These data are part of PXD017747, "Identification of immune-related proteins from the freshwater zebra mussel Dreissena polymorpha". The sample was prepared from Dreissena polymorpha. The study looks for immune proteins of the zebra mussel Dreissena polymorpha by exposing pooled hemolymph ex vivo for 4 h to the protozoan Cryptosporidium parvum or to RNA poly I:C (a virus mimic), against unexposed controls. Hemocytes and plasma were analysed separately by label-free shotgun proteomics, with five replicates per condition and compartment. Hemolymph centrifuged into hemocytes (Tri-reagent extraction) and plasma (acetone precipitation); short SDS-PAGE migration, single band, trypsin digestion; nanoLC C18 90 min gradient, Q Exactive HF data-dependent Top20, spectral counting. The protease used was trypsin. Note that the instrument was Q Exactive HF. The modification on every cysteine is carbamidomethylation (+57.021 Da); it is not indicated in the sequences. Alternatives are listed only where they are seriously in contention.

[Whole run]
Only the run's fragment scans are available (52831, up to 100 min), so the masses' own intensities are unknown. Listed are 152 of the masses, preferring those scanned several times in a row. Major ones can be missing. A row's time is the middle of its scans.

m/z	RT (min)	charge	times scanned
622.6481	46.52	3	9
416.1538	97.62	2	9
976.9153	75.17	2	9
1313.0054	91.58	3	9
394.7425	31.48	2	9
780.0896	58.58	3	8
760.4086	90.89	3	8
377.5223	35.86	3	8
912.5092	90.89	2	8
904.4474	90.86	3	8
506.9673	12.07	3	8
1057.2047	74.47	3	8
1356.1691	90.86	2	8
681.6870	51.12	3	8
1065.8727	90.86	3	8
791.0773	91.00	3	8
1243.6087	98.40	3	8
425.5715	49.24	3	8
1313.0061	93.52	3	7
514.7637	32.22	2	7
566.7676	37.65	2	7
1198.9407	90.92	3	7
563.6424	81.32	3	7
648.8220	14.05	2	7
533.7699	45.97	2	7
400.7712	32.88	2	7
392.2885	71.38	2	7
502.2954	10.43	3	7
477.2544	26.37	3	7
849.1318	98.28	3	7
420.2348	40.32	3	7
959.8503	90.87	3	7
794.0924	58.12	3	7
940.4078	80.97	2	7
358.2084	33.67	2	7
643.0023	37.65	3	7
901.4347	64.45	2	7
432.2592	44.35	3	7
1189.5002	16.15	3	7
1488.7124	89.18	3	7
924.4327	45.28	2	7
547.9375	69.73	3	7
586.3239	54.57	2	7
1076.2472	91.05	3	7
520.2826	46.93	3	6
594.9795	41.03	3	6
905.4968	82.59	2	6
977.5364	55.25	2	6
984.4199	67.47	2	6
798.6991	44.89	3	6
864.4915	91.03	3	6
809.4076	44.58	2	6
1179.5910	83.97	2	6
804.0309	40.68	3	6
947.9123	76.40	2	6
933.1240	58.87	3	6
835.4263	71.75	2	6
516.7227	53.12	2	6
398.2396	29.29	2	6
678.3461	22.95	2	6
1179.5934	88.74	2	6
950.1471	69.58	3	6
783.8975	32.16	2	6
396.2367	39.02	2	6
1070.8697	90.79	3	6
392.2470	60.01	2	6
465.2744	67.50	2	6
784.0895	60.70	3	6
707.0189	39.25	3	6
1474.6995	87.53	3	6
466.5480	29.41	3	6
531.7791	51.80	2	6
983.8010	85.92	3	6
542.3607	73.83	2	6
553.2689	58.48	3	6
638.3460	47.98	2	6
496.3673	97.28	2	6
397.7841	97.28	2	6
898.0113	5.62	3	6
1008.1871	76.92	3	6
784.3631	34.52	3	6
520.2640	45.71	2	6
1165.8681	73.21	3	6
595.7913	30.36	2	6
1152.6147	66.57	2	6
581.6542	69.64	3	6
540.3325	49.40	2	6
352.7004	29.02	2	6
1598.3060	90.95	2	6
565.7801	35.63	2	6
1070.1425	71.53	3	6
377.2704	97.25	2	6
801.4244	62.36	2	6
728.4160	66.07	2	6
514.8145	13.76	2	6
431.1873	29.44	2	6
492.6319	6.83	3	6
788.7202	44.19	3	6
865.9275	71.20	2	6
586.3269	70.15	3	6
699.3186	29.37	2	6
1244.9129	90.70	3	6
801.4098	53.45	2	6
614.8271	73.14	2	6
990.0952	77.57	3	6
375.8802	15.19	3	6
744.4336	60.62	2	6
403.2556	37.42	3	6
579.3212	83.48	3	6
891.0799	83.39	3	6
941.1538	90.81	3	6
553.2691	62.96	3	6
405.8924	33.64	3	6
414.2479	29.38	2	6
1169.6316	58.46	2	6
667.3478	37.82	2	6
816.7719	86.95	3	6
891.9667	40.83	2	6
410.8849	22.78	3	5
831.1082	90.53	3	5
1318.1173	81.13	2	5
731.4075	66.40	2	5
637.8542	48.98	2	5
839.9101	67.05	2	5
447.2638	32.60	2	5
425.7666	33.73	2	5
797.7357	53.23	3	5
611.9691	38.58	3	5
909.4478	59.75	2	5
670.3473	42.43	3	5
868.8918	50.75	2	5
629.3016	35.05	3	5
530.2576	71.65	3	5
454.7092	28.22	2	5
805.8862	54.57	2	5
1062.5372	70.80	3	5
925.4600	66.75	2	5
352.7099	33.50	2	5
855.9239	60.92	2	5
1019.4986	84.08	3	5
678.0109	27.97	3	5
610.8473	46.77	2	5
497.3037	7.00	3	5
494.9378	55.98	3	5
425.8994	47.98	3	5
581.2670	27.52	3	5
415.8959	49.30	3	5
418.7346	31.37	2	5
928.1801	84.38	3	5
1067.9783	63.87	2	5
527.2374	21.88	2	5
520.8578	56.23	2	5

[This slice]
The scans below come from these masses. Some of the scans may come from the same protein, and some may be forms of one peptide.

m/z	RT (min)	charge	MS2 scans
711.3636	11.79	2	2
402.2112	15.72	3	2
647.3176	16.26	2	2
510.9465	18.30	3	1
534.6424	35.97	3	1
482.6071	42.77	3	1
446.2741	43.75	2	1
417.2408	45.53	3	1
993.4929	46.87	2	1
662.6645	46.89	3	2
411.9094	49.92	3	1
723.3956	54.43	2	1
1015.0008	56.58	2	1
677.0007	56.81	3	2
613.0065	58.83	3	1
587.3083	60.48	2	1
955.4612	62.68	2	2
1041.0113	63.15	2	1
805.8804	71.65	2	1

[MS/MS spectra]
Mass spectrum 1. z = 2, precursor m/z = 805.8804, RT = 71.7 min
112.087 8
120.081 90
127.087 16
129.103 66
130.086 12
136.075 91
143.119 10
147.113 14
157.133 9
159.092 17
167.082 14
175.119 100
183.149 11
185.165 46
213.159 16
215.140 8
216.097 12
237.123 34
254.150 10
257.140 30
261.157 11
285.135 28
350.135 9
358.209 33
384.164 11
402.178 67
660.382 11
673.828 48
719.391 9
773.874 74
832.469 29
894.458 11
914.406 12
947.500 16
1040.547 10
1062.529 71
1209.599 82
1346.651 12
Peptide: TYHFDDLCSILAR, probability 0.90
Ion assignments: 112.087 -> immonium R-NH3, 120.081 -> immonium F, 136.075 -> immonium Y, 175.119 -> y1, 237.123 -> a2, 257.140 -> int HF-CO, 285.135 -> int HF, 384.164 -> b3-H2O, 402.178 -> b3, 673.828 -> y11(2+), 719.391 -> y6, 832.469 -> y7, 947.500 -> y8, 1062.529 -> y9, 1209.599 -> y10, 1346.651 -> y11

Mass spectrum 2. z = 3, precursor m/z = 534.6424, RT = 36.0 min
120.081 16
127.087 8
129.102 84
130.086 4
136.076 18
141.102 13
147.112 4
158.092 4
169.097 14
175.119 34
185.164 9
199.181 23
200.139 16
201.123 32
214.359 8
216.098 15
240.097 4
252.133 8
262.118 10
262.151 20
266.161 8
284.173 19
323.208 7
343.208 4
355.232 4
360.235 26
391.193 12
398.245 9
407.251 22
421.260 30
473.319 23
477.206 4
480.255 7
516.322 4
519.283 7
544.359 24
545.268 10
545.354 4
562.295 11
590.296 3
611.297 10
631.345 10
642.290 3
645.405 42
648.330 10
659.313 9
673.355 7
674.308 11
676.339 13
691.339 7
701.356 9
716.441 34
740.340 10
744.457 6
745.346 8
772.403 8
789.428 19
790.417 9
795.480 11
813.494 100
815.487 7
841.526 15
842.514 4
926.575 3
Peptide: AKFNTNLPATAIGKR, probability 0.98
Ion assignments: 120.081 -> immonium F, 141.102 -> int PA-CO, 158.092 -> y1-NH3, 169.097 -> int PA, 175.119 -> y1, 200.139 -> b2, 216.098 -> int NT, 262.118 -> int FN, 323.208 -> y6(2+), 343.208 -> y3-NH3, 360.235 -> y3, 398.245 -> y8-H2O(2+), 407.251 -> y8(2+), 473.319 -> y4, 477.206 -> int FNTN, 544.359 -> y5, 545.268 -> b5-NH3, 562.295 -> b5, 645.405 -> y6, 659.313 -> b6-NH3, 676.339 -> b6, 716.441 -> y7, 772.403 -> b7-NH3, 789.428 -> b7, 795.480 -> y8-H2O, 813.494 -> y8, 926.575 -> y9

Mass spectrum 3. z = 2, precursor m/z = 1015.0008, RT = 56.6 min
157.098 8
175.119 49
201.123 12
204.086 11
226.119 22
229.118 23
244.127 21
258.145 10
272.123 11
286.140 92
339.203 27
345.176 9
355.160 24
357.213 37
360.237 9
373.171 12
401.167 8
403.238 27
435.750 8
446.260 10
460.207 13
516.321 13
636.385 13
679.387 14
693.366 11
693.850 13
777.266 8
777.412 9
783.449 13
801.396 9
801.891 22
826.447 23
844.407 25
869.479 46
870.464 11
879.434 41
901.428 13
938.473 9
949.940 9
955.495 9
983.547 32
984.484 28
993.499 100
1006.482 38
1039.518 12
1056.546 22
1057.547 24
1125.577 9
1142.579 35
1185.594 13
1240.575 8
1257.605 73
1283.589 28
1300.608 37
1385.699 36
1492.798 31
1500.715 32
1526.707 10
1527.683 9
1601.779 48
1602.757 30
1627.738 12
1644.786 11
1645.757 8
Peptide: IDGVTDKDETEFYLGK(+43.01)R, probability 0.75
Ion assignments: 175.119 -> y1, 201.123 -> a2, 229.118 -> b2, 258.145 -> a3, 272.123 -> int DGV, 286.140 -> b3, 345.176 -> int TDK, 355.160 -> int KDE-H2O, 373.171 -> int KDE, 403.238 -> y3, 516.321 -> y4, 679.387 -> y5, 826.447 -> y6, 844.407 -> b8, 938.473 -> y7-NH3, 949.940 -> y16-NH3(2+), 955.495 -> y7, 1006.482 -> parent-NH3(2+), 1039.518 -> y8-NH3, 1056.546 -> y8, 1057.547 -> y8+i, 1185.594 -> y9, 1283.589 -> y10-NH3, 1300.608 -> y10, 1526.707 -> y12-NH3, 1627.738 -> y13-NH3, 1644.786 -> y13

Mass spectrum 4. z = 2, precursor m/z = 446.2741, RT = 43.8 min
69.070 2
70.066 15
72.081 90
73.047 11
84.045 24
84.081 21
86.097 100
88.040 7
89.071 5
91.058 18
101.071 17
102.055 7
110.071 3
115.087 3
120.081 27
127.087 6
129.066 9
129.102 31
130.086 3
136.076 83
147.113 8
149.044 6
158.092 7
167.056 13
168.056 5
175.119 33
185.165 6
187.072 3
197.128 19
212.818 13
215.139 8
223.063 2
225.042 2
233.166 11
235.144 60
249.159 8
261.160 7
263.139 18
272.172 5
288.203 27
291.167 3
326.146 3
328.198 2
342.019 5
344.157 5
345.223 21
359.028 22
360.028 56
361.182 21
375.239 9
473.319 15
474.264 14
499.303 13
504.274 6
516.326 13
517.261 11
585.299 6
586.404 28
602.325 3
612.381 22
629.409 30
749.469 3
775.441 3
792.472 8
Peptide: VYLVNKR, probability 0.55
Ion assignments: 72.081 -> immonium V, 84.081 -> immonium K-NH3, 86.097 -> immonium L/I, 136.076 -> immonium Y, 158.092 -> y1-NH3, 175.119 -> y1, 235.144 -> a2, 263.139 -> b2, 499.303 -> y4-NH3, 516.326 -> y4, 612.381 -> y5-NH3, 629.409 -> y5, 775.441 -> y6-NH3, 792.472 -> y6

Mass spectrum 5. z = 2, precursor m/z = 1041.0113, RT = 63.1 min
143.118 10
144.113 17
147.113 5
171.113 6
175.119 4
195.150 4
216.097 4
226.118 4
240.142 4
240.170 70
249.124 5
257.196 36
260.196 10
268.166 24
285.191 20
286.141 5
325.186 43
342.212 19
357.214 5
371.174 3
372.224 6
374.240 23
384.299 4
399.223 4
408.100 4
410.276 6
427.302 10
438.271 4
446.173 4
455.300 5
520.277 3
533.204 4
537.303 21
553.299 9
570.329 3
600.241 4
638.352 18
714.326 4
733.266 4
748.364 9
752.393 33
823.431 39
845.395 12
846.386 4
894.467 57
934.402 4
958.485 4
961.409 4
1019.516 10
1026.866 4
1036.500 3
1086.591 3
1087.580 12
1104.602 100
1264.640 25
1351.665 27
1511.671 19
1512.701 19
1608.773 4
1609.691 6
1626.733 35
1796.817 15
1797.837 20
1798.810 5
Peptide: K(+43.01)IGIDCSCPIAANTYNLK, probability 0.90
Ion assignments: 143.118 -> int IG-CO, 144.113 -> a1, 147.113 -> y1, 171.113 -> int IG, 216.097 -> int NT, 257.196 -> a2, 260.196 -> y2, 268.166 -> b2-NH3, 285.191 -> b2, 286.141 -> int GID, 325.186 -> b3-NH3, 342.212 -> b3, 357.214 -> y3-NH3, 371.174 -> int CPI, 374.240 -> y3, 399.223 -> int IGID, 408.100 -> int CSC, 427.302 -> a4, 438.271 -> b4-NH3, 446.173 -> int GIDC, 455.300 -> b4, 520.277 -> y4-NH3, 537.303 -> y4, 553.299 -> b5-NH3, 570.329 -> b5, 638.352 -> y5, 752.393 -> y6, 823.431 -> y7, 845.395 -> b15-H2O(2+), 894.467 -> y8, 1086.591 -> y10-H2O, 1087.580 -> y10-NH3, 1104.602 -> y10, 1264.640 -> y11, 1351.665 -> y12, 1609.691 -> y14-NH3, 1626.733 -> y14, 1796.817 -> y16

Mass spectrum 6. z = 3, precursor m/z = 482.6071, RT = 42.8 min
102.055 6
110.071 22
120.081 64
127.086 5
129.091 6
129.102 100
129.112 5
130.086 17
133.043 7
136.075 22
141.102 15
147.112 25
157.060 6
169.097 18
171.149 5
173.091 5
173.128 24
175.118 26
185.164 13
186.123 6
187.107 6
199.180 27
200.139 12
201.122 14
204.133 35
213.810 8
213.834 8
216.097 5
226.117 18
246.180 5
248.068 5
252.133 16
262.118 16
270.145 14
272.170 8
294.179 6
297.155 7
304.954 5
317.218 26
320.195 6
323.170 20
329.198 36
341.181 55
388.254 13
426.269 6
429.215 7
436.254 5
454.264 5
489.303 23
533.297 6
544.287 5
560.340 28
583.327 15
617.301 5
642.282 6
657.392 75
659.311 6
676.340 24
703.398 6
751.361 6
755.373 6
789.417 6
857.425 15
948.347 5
Compared with scan 2, the neutral mass is about 156.11 Da lighter. Recurring here: that scan's b2, b6 and b7. Shifted by that mass: scan 2's y3 to 204.133 (y2 here), y4 to 317.218 (y3 here), y5 to 388.254 (y4 here), y6 to 489.303 (y5 here), y7 to 560.340 (y6 here).
Peptide: AKFNTNLPATAIGK, probability 0.99
Ion assignments: 120.081 -> immonium F, 129.102 -> y1-H2O, 130.086 -> y1-NH3, 147.112 -> y1, 186.123 -> y2-H2O, 187.107 -> y2-NH3, 200.139 -> b2, 204.133 -> y2, 252.133 -> int PAT-H2O, 270.145 -> int PAT, 317.218 -> y3, 320.195 -> y7-H2O(2+), 329.198 -> y7(2+), 341.181 -> int PATA, 388.254 -> y4, 454.264 -> int PATAI, 489.303 -> y5, 544.287 -> b5-H2O, 560.340 -> y6, 657.392 -> y7, 659.311 -> b6-NH3, 676.340 -> b6, 789.417 -> b7

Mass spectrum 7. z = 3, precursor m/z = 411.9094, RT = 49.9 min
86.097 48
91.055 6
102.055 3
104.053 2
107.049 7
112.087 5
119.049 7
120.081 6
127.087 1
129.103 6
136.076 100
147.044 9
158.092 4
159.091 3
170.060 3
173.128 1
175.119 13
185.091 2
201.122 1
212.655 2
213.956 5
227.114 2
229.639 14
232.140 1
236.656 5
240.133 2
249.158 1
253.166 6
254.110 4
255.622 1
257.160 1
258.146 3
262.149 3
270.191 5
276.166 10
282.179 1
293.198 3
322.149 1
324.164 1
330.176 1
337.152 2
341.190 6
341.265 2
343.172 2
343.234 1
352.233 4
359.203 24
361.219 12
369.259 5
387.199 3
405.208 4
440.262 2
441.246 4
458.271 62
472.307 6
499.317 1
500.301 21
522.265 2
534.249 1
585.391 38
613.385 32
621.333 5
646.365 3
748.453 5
Peptide: IRVMLYPSRV, probability 0.99
Ion assignments: 86.097 -> immonium L/I, 104.053 -> immonium M, 112.087 -> immonium R-NH3, 127.087 -> b2-NH3(2+), 136.076 -> immonium Y, 185.091 -> int PS, 229.639 -> y4(2+), 253.166 -> b2-NH3, 257.160 -> y2-NH3, 270.191 -> b2, 341.190 -> int PSR, 341.265 -> a3, 352.233 -> b3-NH3, 359.203 -> y6-NH3(2+), 361.219 -> y3, 369.259 -> b3, 440.262 -> y4-H2O, 441.246 -> y4-NH3, 458.271 -> y4, 472.307 -> a4, 500.301 -> b4, 585.391 -> a5, 613.385 -> b5, 621.333 -> y5

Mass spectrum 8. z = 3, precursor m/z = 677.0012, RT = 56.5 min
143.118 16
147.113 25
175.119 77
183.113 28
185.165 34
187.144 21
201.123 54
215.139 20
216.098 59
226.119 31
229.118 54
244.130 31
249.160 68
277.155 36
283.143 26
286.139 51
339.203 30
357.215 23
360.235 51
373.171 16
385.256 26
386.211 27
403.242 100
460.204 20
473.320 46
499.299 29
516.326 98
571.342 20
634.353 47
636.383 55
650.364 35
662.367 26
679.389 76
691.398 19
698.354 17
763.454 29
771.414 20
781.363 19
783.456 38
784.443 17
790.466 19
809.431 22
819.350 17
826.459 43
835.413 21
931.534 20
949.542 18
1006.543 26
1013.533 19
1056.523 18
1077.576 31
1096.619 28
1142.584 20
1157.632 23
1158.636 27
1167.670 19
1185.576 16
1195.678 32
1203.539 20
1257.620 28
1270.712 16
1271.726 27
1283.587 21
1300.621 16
Peptide: IDGVTDKDETEFYLGK(+43.01)R, probability 0.85; or IDGVTDK(+43.01)DETEFYLGKR, probability 0.05
Localization is not certain.
Ion assignments for the leading candidate: 175.119 -> y1, 201.123 -> a2, 229.118 -> b2, 286.139 -> b3, 373.171 -> int KDE, 386.211 -> y3-NH3, 403.242 -> y3, 460.204 -> int TDKD, 499.299 -> y4-NH3, 516.326 -> y4, 662.367 -> y5-NH3, 679.389 -> y5, 809.431 -> y6-NH3, 826.459 -> y6, 1203.539 -> b11, 1283.587 -> y10-NH3, 1300.621 -> y10

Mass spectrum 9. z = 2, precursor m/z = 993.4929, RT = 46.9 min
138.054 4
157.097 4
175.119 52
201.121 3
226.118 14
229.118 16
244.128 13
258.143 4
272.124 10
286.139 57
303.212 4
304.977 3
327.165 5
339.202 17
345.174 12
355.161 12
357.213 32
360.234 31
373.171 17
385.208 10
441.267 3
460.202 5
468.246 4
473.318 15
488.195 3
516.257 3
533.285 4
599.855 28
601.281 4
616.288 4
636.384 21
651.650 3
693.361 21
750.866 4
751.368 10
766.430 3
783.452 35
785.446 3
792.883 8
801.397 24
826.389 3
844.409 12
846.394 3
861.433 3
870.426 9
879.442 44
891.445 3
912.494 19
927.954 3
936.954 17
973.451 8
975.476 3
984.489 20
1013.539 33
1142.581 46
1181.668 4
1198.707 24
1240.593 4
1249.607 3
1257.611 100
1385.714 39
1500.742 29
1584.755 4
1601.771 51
Compared with scan 8, the neutral mass is about 43.01 Da lighter. The peaks in common include scan 8's b2, b3 and y1. Moved by the same mass: that scan's y3 to 360.234, y4 to 473.318, y5 to 636.384, y6 to 783.452, y10 to 1257.611.
Peptide: IDGVTDKDETEFYLGKR, probability 0.99
Ion assignments: 157.097 -> int GV, 175.119 -> y1, 201.121 -> a2, 229.118 -> b2, 244.128 -> int DK, 258.143 -> a3, 272.124 -> int DGV, 286.139 -> b3, 303.212 -> y2, 327.165 -> int TDK-H2O, 345.174 -> int TDK, 355.161 -> int KDE-H2O, 357.213 -> a4, 360.234 -> y3, 373.171 -> int KDE, 385.208 -> b4, 460.202 -> int TDKD, 468.246 -> b5-H2O, 473.318 -> y4, 488.195 -> int DKDE, 601.281 -> b6, 636.384 -> y5, 693.361 -> y11(2+), 750.866 -> y12(2+), 766.430 -> y6-NH3, 783.452 -> y6, 792.883 -> y13-NH3(2+), 801.397 -> y13(2+), 826.389 -> b8-H2O, 844.409 -> b8, 870.426 -> y15-H2O(2+), 879.442 -> y15(2+), 912.494 -> y7, 927.954 -> y16-H2O(2+), 936.954 -> y16(2+), 973.451 -> b9, 984.489 -> parent-H2O(2+), 1013.539 -> y8, 1142.581 -> y9, 1240.593 -> y10-NH3, 1257.611 -> y10, 1385.714 -> y11, 1500.742 -> y12, 1584.755 -> y13-NH3, 1601.771 -> y13

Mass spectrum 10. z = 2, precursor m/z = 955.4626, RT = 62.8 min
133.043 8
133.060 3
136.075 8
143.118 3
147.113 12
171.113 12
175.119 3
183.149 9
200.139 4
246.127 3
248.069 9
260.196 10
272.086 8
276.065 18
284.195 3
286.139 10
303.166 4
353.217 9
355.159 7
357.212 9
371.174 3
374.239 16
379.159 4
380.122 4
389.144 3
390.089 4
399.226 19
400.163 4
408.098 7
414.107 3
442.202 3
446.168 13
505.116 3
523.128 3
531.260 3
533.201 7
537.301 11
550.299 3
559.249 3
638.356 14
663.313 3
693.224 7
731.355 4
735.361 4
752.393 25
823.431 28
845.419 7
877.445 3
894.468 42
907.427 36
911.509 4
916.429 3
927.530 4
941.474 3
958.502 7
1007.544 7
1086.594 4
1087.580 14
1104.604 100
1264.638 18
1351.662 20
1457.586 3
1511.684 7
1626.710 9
Against scan 5, this peptide measures about 171.10 Da lighter. Recurring here: scan 5's y5, y6, y7, y8, y10, y11, y12 and y14. Shifted by that mass: scan 5's b3 to 171.113 (b2 here), b4 to 284.195 (b3 here), b5 to 399.226 (b4 here).
Peptide: IGIDCSCPIAANTYNLK, probability 0.99
Ion assignments: 133.043 -> immonium C(cam), 136.075 -> immonium Y, 143.118 -> a2, 147.113 -> y1, 171.113 -> b2, 248.069 -> int CS, 260.196 -> y2, 276.065 -> int DC, 284.195 -> b3, 286.139 -> int GID, 353.217 -> int PIAA, 357.212 -> y3-NH3, 371.174 -> int CPI, 374.239 -> y3, 379.159 -> int NTY, 390.089 -> int CSC-H2O, 399.226 -> b4, 408.098 -> int CSC, 446.168 -> int GIDC, 523.128 -> int DCSC, 531.260 -> a5, 537.301 -> y4, 559.249 -> b5, 638.356 -> y5, 735.361 -> y6-NH3, 752.393 -> y6, 823.431 -> y7, 877.445 -> y8-NH3, 894.468 -> y8, 1007.544 -> y9, 1086.594 -> y10-H2O, 1087.580 -> y10-NH3, 1104.604 -> y10, 1264.638 -> y11, 1351.662 -> y12, 1511.684 -> y13, 1626.710 -> y14

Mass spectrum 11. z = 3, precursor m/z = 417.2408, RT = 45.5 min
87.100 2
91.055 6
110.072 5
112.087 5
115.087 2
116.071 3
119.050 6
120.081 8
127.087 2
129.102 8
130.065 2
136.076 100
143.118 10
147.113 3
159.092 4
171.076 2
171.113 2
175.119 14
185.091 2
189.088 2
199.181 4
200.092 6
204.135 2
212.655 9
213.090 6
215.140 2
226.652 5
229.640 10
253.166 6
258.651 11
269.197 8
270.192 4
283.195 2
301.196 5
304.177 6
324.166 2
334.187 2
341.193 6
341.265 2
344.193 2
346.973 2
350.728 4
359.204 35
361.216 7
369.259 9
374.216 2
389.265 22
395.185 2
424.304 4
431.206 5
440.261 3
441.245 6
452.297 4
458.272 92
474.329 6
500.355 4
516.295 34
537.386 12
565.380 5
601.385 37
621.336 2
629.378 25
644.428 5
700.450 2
Relative to scan 7, the neutral mass is about 15.99 Da heavier. Recurring here: that scan's b2, b3, y3, y4, y4(2+) and y5. Moved by the same mass: that scan's b4 to 516.295, b5 to 629.378.
Peptide: IRVM(+15.99)LYPSRV, probability 0.99
Ion assignments: 112.087 -> immonium R-NH3, 127.087 -> b2-NH3(2+), 136.076 -> immonium Y, 185.091 -> int PS, 229.640 -> y4(2+), 253.166 -> b2-NH3, 258.651 -> b4(2+), 270.192 -> b2, 341.193 -> int PSR, 341.265 -> a3, 344.193 -> y3-NH3, 359.204 -> y6-NH3(2+), 361.216 -> y3, 369.259 -> b3, 440.261 -> y4-H2O, 441.245 -> y4-NH3, 452.297 -> b4-CH4SO, 458.272 -> y4, 516.295 -> b4, 565.380 -> b5-CH4SO, 601.385 -> a5, 621.336 -> y5, 629.378 -> b5

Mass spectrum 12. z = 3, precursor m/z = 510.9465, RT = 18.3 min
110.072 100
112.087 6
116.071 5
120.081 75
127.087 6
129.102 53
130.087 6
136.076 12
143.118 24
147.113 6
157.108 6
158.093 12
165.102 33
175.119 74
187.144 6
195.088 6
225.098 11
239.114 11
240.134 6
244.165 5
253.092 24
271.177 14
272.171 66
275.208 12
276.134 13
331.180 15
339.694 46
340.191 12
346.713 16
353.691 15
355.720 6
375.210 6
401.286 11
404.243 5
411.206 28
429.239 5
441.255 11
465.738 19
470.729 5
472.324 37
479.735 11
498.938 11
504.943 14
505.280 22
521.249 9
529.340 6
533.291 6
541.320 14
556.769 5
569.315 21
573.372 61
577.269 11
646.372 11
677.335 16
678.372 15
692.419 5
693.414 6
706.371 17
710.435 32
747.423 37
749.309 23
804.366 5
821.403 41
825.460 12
Peptide: GLRNQHDHTALLR, probability 0.99
Ion assignments: 110.072 -> immonium H, 112.087 -> immonium R-NH3, 143.118 -> a2, 157.108 -> y1-H2O, 158.093 -> y1-NH3, 175.119 -> y1, 225.098 -> int HD-CO, 239.114 -> int HT, 253.092 -> int HD, 271.177 -> y2-NH3, 346.713 -> y6-H2O(2+), 353.691 -> b6(2+), 355.720 -> y6(2+), 401.286 -> y3, 411.206 -> b7(2+), 441.255 -> b4, 470.729 -> b8-H2O(2+), 472.324 -> y4, 479.735 -> b8(2+), 504.943 -> parent-H2O(3+), 505.280 -> parent-NH3(3+), 521.249 -> b9-H2O(2+), 541.320 -> a5, 556.769 -> b10-H2O(2+), 569.315 -> b5, 573.372 -> y5, 692.419 -> y6-H2O, 693.414 -> y6-NH3, 706.371 -> b6, 710.435 -> y6, 804.366 -> b7-NH3, 821.403 -> b7, 825.460 -> y7

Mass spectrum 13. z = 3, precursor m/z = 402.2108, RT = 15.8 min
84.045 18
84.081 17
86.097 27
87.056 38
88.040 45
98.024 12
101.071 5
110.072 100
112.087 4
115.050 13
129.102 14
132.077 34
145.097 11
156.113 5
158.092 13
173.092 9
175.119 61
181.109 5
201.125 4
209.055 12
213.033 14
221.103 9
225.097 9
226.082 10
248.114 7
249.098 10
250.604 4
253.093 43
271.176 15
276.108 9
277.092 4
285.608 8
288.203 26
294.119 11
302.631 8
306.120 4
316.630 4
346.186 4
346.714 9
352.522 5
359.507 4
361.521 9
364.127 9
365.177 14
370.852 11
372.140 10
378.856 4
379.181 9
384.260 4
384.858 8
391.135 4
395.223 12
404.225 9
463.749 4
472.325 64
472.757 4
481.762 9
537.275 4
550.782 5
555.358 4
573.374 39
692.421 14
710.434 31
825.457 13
Relative to scan 12, the neutral mass is about 326.21 Da lighter. Recurring here: that scan's y1, y4, y5, y6 and y7. Moved by the same mass, divided by the ion's charge: that scan's b8(2+) to 316.630 (b5(2+) here).
Peptide: NQHDHTALLR, probability 0.99
Ion assignments: 84.045 -> immonium Q-NH3, 86.097 -> immonium L/I, 87.056 -> a1, 88.040 -> immonium D, 101.071 -> immonium Q, 110.072 -> immonium H, 112.087 -> immonium R-NH3, 145.097 -> int TA-CO, 158.092 -> y1-NH3, 173.092 -> int TA, 175.119 -> y1, 225.097 -> b2-H2O, 226.082 -> b2-NH3, 253.093 -> int HD, 271.176 -> y2-NH3, 288.203 -> y2, 316.630 -> b5(2+), 346.714 -> y6-H2O(2+), 384.260 -> y3-NH3, 404.225 -> y7-H2O(2+), 472.325 -> y4, 472.757 -> y8-H2O(2+), 481.762 -> y8(2+), 537.275 -> y9-NH3(2+), 555.358 -> y5-H2O, 573.374 -> y5, 692.421 -> y6-H2O, 710.434 -> y6, 825.457 -> y7

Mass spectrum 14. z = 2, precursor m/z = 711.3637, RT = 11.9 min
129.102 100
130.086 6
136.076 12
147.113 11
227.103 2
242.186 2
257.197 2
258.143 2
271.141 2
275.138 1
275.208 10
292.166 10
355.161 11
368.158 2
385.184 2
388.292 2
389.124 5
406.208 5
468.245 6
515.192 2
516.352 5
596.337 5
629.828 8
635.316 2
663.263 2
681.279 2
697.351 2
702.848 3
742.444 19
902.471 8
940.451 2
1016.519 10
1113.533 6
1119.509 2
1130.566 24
Peptide: YKNNCPEQLKK, probability 0.99
Ion assignments: 129.102 -> y1-H2O, 130.086 -> y1-NH3, 136.076 -> immonium Y, 147.113 -> y1, 227.103 -> int PE, 242.186 -> int LK, 257.197 -> y2-H2O, 275.138 -> b2-NH3, 275.208 -> y2, 292.166 -> b2, 355.161 -> int PEQ, 388.292 -> y3, 389.124 -> int NNC, 406.208 -> b3, 468.245 -> int PEQL, 515.192 -> int CPEQ, 516.352 -> y4, 596.337 -> int PEQLK, 629.828 -> y10(2+), 663.263 -> b5-NH3, 702.848 -> parent-NH3(2+), 742.444 -> y6, 902.471 -> y7, 1016.519 -> y8, 1113.533 -> y9-NH3, 1130.566 -> y9

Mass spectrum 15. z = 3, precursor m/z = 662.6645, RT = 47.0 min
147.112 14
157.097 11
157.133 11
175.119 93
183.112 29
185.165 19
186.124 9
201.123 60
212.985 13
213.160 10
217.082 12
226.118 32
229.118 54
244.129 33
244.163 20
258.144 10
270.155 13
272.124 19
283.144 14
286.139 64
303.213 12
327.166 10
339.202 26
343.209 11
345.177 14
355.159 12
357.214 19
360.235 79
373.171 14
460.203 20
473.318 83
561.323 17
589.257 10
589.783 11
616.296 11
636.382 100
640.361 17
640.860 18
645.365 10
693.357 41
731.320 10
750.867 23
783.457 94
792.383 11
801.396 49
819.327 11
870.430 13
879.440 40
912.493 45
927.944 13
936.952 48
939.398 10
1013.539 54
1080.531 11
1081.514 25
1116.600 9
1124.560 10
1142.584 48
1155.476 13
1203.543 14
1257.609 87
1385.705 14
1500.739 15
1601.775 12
Same neutral mass as scan 9, in a different charge state and at about the same time. Recurring here: scan 9's y11, y11(2+), y12, y12(2+), y13, y13(2+), y15(2+) and y16(2+).
Peptide: IDGVTDKDETEFYLGKR, probability 0.99
Ion assignments: 157.097 -> int GV, 175.119 -> y1, 186.124 -> int GK, 201.123 -> a2, 217.082 -> int TD, 229.118 -> b2, 244.129 -> int DK, 258.144 -> a3, 272.124 -> int DGV, 286.139 -> b3, 303.213 -> y2, 327.166 -> int TDK-H2O, 343.209 -> y3-NH3, 345.177 -> int TDK, 355.159 -> int KDE-H2O, 360.235 -> y3, 373.171 -> int KDE, 460.203 -> int TDKD, 473.318 -> y4, 636.382 -> y5, 693.357 -> y11(2+), 750.867 -> y12(2+), 783.457 -> y6, 792.383 -> y13-H2O(2+), 801.396 -> y13(2+), 870.430 -> y15-H2O(2+), 879.440 -> y15(2+), 912.493 -> y7, 927.944 -> y16-H2O(2+), 936.952 -> y16(2+), 1013.539 -> y8, 1124.560 -> y9-H2O, 1142.584 -> y9, 1203.543 -> b11, 1257.609 -> y10, 1385.705 -> y11, 1500.739 -> y12, 1601.775 -> y13

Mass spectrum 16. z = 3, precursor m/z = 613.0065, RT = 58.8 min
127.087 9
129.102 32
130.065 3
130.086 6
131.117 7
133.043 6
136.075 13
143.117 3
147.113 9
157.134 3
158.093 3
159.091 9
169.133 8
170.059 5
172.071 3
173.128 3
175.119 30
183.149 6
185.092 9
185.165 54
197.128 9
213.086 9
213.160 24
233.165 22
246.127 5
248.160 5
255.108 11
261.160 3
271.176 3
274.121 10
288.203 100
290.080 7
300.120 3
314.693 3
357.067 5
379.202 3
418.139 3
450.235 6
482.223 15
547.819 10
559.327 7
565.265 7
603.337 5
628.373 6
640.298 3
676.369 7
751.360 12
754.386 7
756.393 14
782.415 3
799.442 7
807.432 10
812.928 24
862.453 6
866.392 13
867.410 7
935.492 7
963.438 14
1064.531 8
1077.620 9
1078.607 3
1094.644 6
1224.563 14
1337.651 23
Peptide: IVLCEQPILPDRDIR, probability 0.99
Ion assignments: 133.043 -> immonium C(cam), 158.093 -> y1-NH3, 175.119 -> y1, 185.092 -> int PD-CO, 185.165 -> a2, 213.086 -> int PD, 213.160 -> b2, 246.127 -> int LC-CO, 271.176 -> y2-NH3, 274.121 -> int LC, 288.203 -> y2, 290.080 -> int CE, 418.139 -> int CEQ, 547.819 -> y9(2+), 559.327 -> y4, 603.337 -> y10-NH3(2+), 676.369 -> y11(2+), 754.386 -> y6-NH3, 756.393 -> y12(2+), 812.928 -> y13(2+), 862.453 -> y14(2+), 935.492 -> b8-H2O

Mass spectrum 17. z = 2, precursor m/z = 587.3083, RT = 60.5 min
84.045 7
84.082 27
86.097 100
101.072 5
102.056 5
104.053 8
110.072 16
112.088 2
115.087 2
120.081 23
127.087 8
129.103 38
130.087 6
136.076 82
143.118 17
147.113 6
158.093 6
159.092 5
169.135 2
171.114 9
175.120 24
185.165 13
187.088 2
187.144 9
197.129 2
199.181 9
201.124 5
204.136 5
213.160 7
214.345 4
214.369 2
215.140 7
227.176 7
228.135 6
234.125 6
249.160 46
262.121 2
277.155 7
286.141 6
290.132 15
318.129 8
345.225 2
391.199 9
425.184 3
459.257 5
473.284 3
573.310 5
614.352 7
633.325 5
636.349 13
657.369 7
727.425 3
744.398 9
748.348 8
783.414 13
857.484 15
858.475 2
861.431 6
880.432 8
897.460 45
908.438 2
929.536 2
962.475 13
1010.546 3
Peptide: YINFYQGIR, probability 0.99
Ion assignments: 84.045 -> immonium Q-NH3, 86.097 -> immonium L/I, 101.072 -> immonium Q, 112.088 -> immonium R-NH3, 120.081 -> immonium F, 136.076 -> immonium Y, 143.118 -> int GI-CO, 158.093 -> y1-NH3, 171.114 -> int GI, 175.120 -> y1, 228.135 -> int IN, 234.125 -> int NF-CO, 249.160 -> a2, 262.121 -> int NF, 277.155 -> b2, 345.225 -> y3, 391.199 -> b3, 425.184 -> int NFY, 473.284 -> y4, 636.349 -> y5, 783.414 -> y6, 880.432 -> y7-NH3, 897.460 -> y7, 1010.546 -> y8

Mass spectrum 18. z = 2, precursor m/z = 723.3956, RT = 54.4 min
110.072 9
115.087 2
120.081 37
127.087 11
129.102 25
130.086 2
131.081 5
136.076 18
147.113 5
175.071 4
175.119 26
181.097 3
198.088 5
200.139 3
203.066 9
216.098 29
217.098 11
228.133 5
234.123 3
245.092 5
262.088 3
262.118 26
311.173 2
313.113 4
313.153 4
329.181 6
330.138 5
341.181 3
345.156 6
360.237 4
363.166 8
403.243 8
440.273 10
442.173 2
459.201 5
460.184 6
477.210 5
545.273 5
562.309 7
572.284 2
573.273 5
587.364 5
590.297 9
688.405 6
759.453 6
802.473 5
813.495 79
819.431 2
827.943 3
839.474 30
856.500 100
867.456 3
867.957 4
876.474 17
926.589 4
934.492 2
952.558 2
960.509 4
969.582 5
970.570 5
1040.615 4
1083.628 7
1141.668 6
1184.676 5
Peptide: FNTNLPATAIGK(+43.01)R, probability 0.90
Ion assignments: 120.081 -> immonium F, 175.119 -> y1, 198.088 -> int NT-H2O, 200.139 -> int NL-CO, 216.098 -> int NT, 228.133 -> int NL, 234.123 -> a2, 245.092 -> b2-NH3, 262.118 -> b2, 311.173 -> int TNL-H2O, 329.181 -> int TNL, 341.181 -> int PATA, 345.156 -> b3-H2O, 363.166 -> b3, 403.243 -> y3, 459.201 -> b4-H2O, 460.184 -> b4-NH3, 477.210 -> b4, 572.284 -> b5-H2O, 573.273 -> b5-NH3, 587.364 -> y5, 590.297 -> b5, 688.405 -> y6, 759.453 -> y7, 839.474 -> y8-NH3, 856.500 -> y8, 952.558 -> y9-NH3, 969.582 -> y9, 1083.628 -> y10, 1184.676 -> y11

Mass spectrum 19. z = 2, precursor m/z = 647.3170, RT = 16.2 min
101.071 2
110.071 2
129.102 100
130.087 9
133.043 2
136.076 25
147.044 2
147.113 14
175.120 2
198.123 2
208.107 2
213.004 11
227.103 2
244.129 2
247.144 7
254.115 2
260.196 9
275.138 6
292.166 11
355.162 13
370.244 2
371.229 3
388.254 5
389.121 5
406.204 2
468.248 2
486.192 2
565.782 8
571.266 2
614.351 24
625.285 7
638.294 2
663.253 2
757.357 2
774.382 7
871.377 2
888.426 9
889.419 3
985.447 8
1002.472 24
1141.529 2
Relative to scan 14, the neutral mass is about 128.09 Da lighter. The peaks in common include that scan's b2, b3 and y1. Shifted by that mass: scan 14's y3 to 260.196 (y2 here), y4 to 388.254 (y3 here), y6 to 614.351 (y5 here), y7 to 774.382 (y6 here), y8 to 888.426 (y7 here).
Peptide: YKNNCPEQLK, probability 0.99
Ion assignments: 101.071 -> immonium Q, 129.102 -> y1-H2O, 130.087 -> y1-NH3, 133.043 -> immonium C(cam), 136.076 -> immonium Y, 147.113 -> y1, 227.103 -> int PE, 260.196 -> y2, 275.138 -> b2-NH3, 292.166 -> b2, 355.162 -> int PEQ, 370.244 -> y3-H2O, 371.229 -> y3-NH3, 388.254 -> y3, 389.121 -> int NNC, 406.204 -> b3, 468.248 -> int PEQL, 565.782 -> y9(2+), 614.351 -> y5, 663.253 -> b5-NH3, 757.357 -> y6-NH3, 774.382 -> y6, 888.426 -> y7, 985.447 -> y8-NH3, 1002.472 -> y8

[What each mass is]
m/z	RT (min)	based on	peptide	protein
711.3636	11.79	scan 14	YKNNCPEQLKK	MD-2-related lipid-recognition domain-containing protein (A0A9D4DSZ5)
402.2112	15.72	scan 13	NQHDHTALLR	Large ribosomal subunit protein eL33 (A0A9D4G7Q7)
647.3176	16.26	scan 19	YKNNCPEQLK	MD-2-related lipid-recognition domain-containing protein (A0A9D4DSZ5)
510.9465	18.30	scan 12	GLRNQHDHTALLR	Large ribosomal subunit protein eL33 (A0A9D4G7Q7)
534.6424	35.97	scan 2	AKFNTNLPATAIGKR	Large ribosomal subunit protein eL33 (A0A9D4G7Q7)
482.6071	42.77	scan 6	AKFNTNLPATAIGK	Large ribosomal subunit protein eL33 (A0A9D4G7Q7)
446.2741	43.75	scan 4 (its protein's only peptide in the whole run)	VYLVNKR (uncertain)	G-protein coupled receptors family 1 profile domain-containing protein (A0A9D4I5G0), if the peptide is right (rests on one peptide)
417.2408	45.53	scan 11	IRVM(+15.99)LYPSRV	Large ribosomal subunit protein eL33 (A0A9D4G7Q7)
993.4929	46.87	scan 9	IDGVTDKDETEFYLGKR	Large ribosomal subunit protein eL33 (A0A9D4G7Q7)
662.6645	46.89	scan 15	IDGVTDKDETEFYLGKR	Large ribosomal subunit protein eL33 (A0A9D4G7Q7)
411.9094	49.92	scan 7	IRVMLYPSRV	Large ribosomal subunit protein eL33 (A0A9D4G7Q7)
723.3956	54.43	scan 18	FNTNLPATAIGK(+43.01)R	Large ribosomal subunit protein eL33 (A0A9D4G7Q7)
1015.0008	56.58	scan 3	IDGVTDKDETEFYLGK(+43.01)R (uncertain)	Large ribosomal subunit protein eL33 (A0A9D4G7Q7), if the peptide is right
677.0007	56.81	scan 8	IDGVTDKDETEFYLGK(+43.01)R (site uncertain)	Large ribosomal subunit protein eL33 (A0A9D4G7Q7)
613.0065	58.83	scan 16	IVLCEQPILPDRDIR	HotDog ACOT-type domain-containing protein (A0A9D4FXF1)
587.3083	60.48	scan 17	YINFYQGIR	HotDog ACOT-type domain-containing protein (A0A9D4FXF1)
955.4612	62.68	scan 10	IGIDCSCPIAANTYNLK	MD-2-related lipid-recognition domain-containing protein (A0A9D4DSZ5)
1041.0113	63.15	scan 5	K(+43.01)IGIDCSCPIAANTYNLK	MD-2-related lipid-recognition domain-containing protein (A0A9D4DSZ5)
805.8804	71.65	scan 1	TYHFDDLCSILAR	MD-2-related lipid-recognition domain-containing protein (A0A9D4DSZ5)

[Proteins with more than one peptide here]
- Scans 1, 5, 10, 14 and 19: 5 peptides of MD-2-related lipid-recognition domain-containing protein (DPMN_188865, A0A9D4DSZ5). These scans cover residues 127-167 of its 206 residues.
- Scans 2, 6, 7, 8, 9, 11, 12, 13, 15 and 18: 7 peptides of Large ribosomal subunit protein eL33 (DPMN_140198, A0A9D4G7Q7). These scans cover residues 30-59 and 100-124 of its 124 residues. Scan 3 may belong here too.
- Scans 16 and 17: 2 peptides of HotDog ACOT-type domain-containing protein (DPMN_133190, A0A9D4FXF1). These scans cover residues 96-104 and 146-160 of its 419 residues.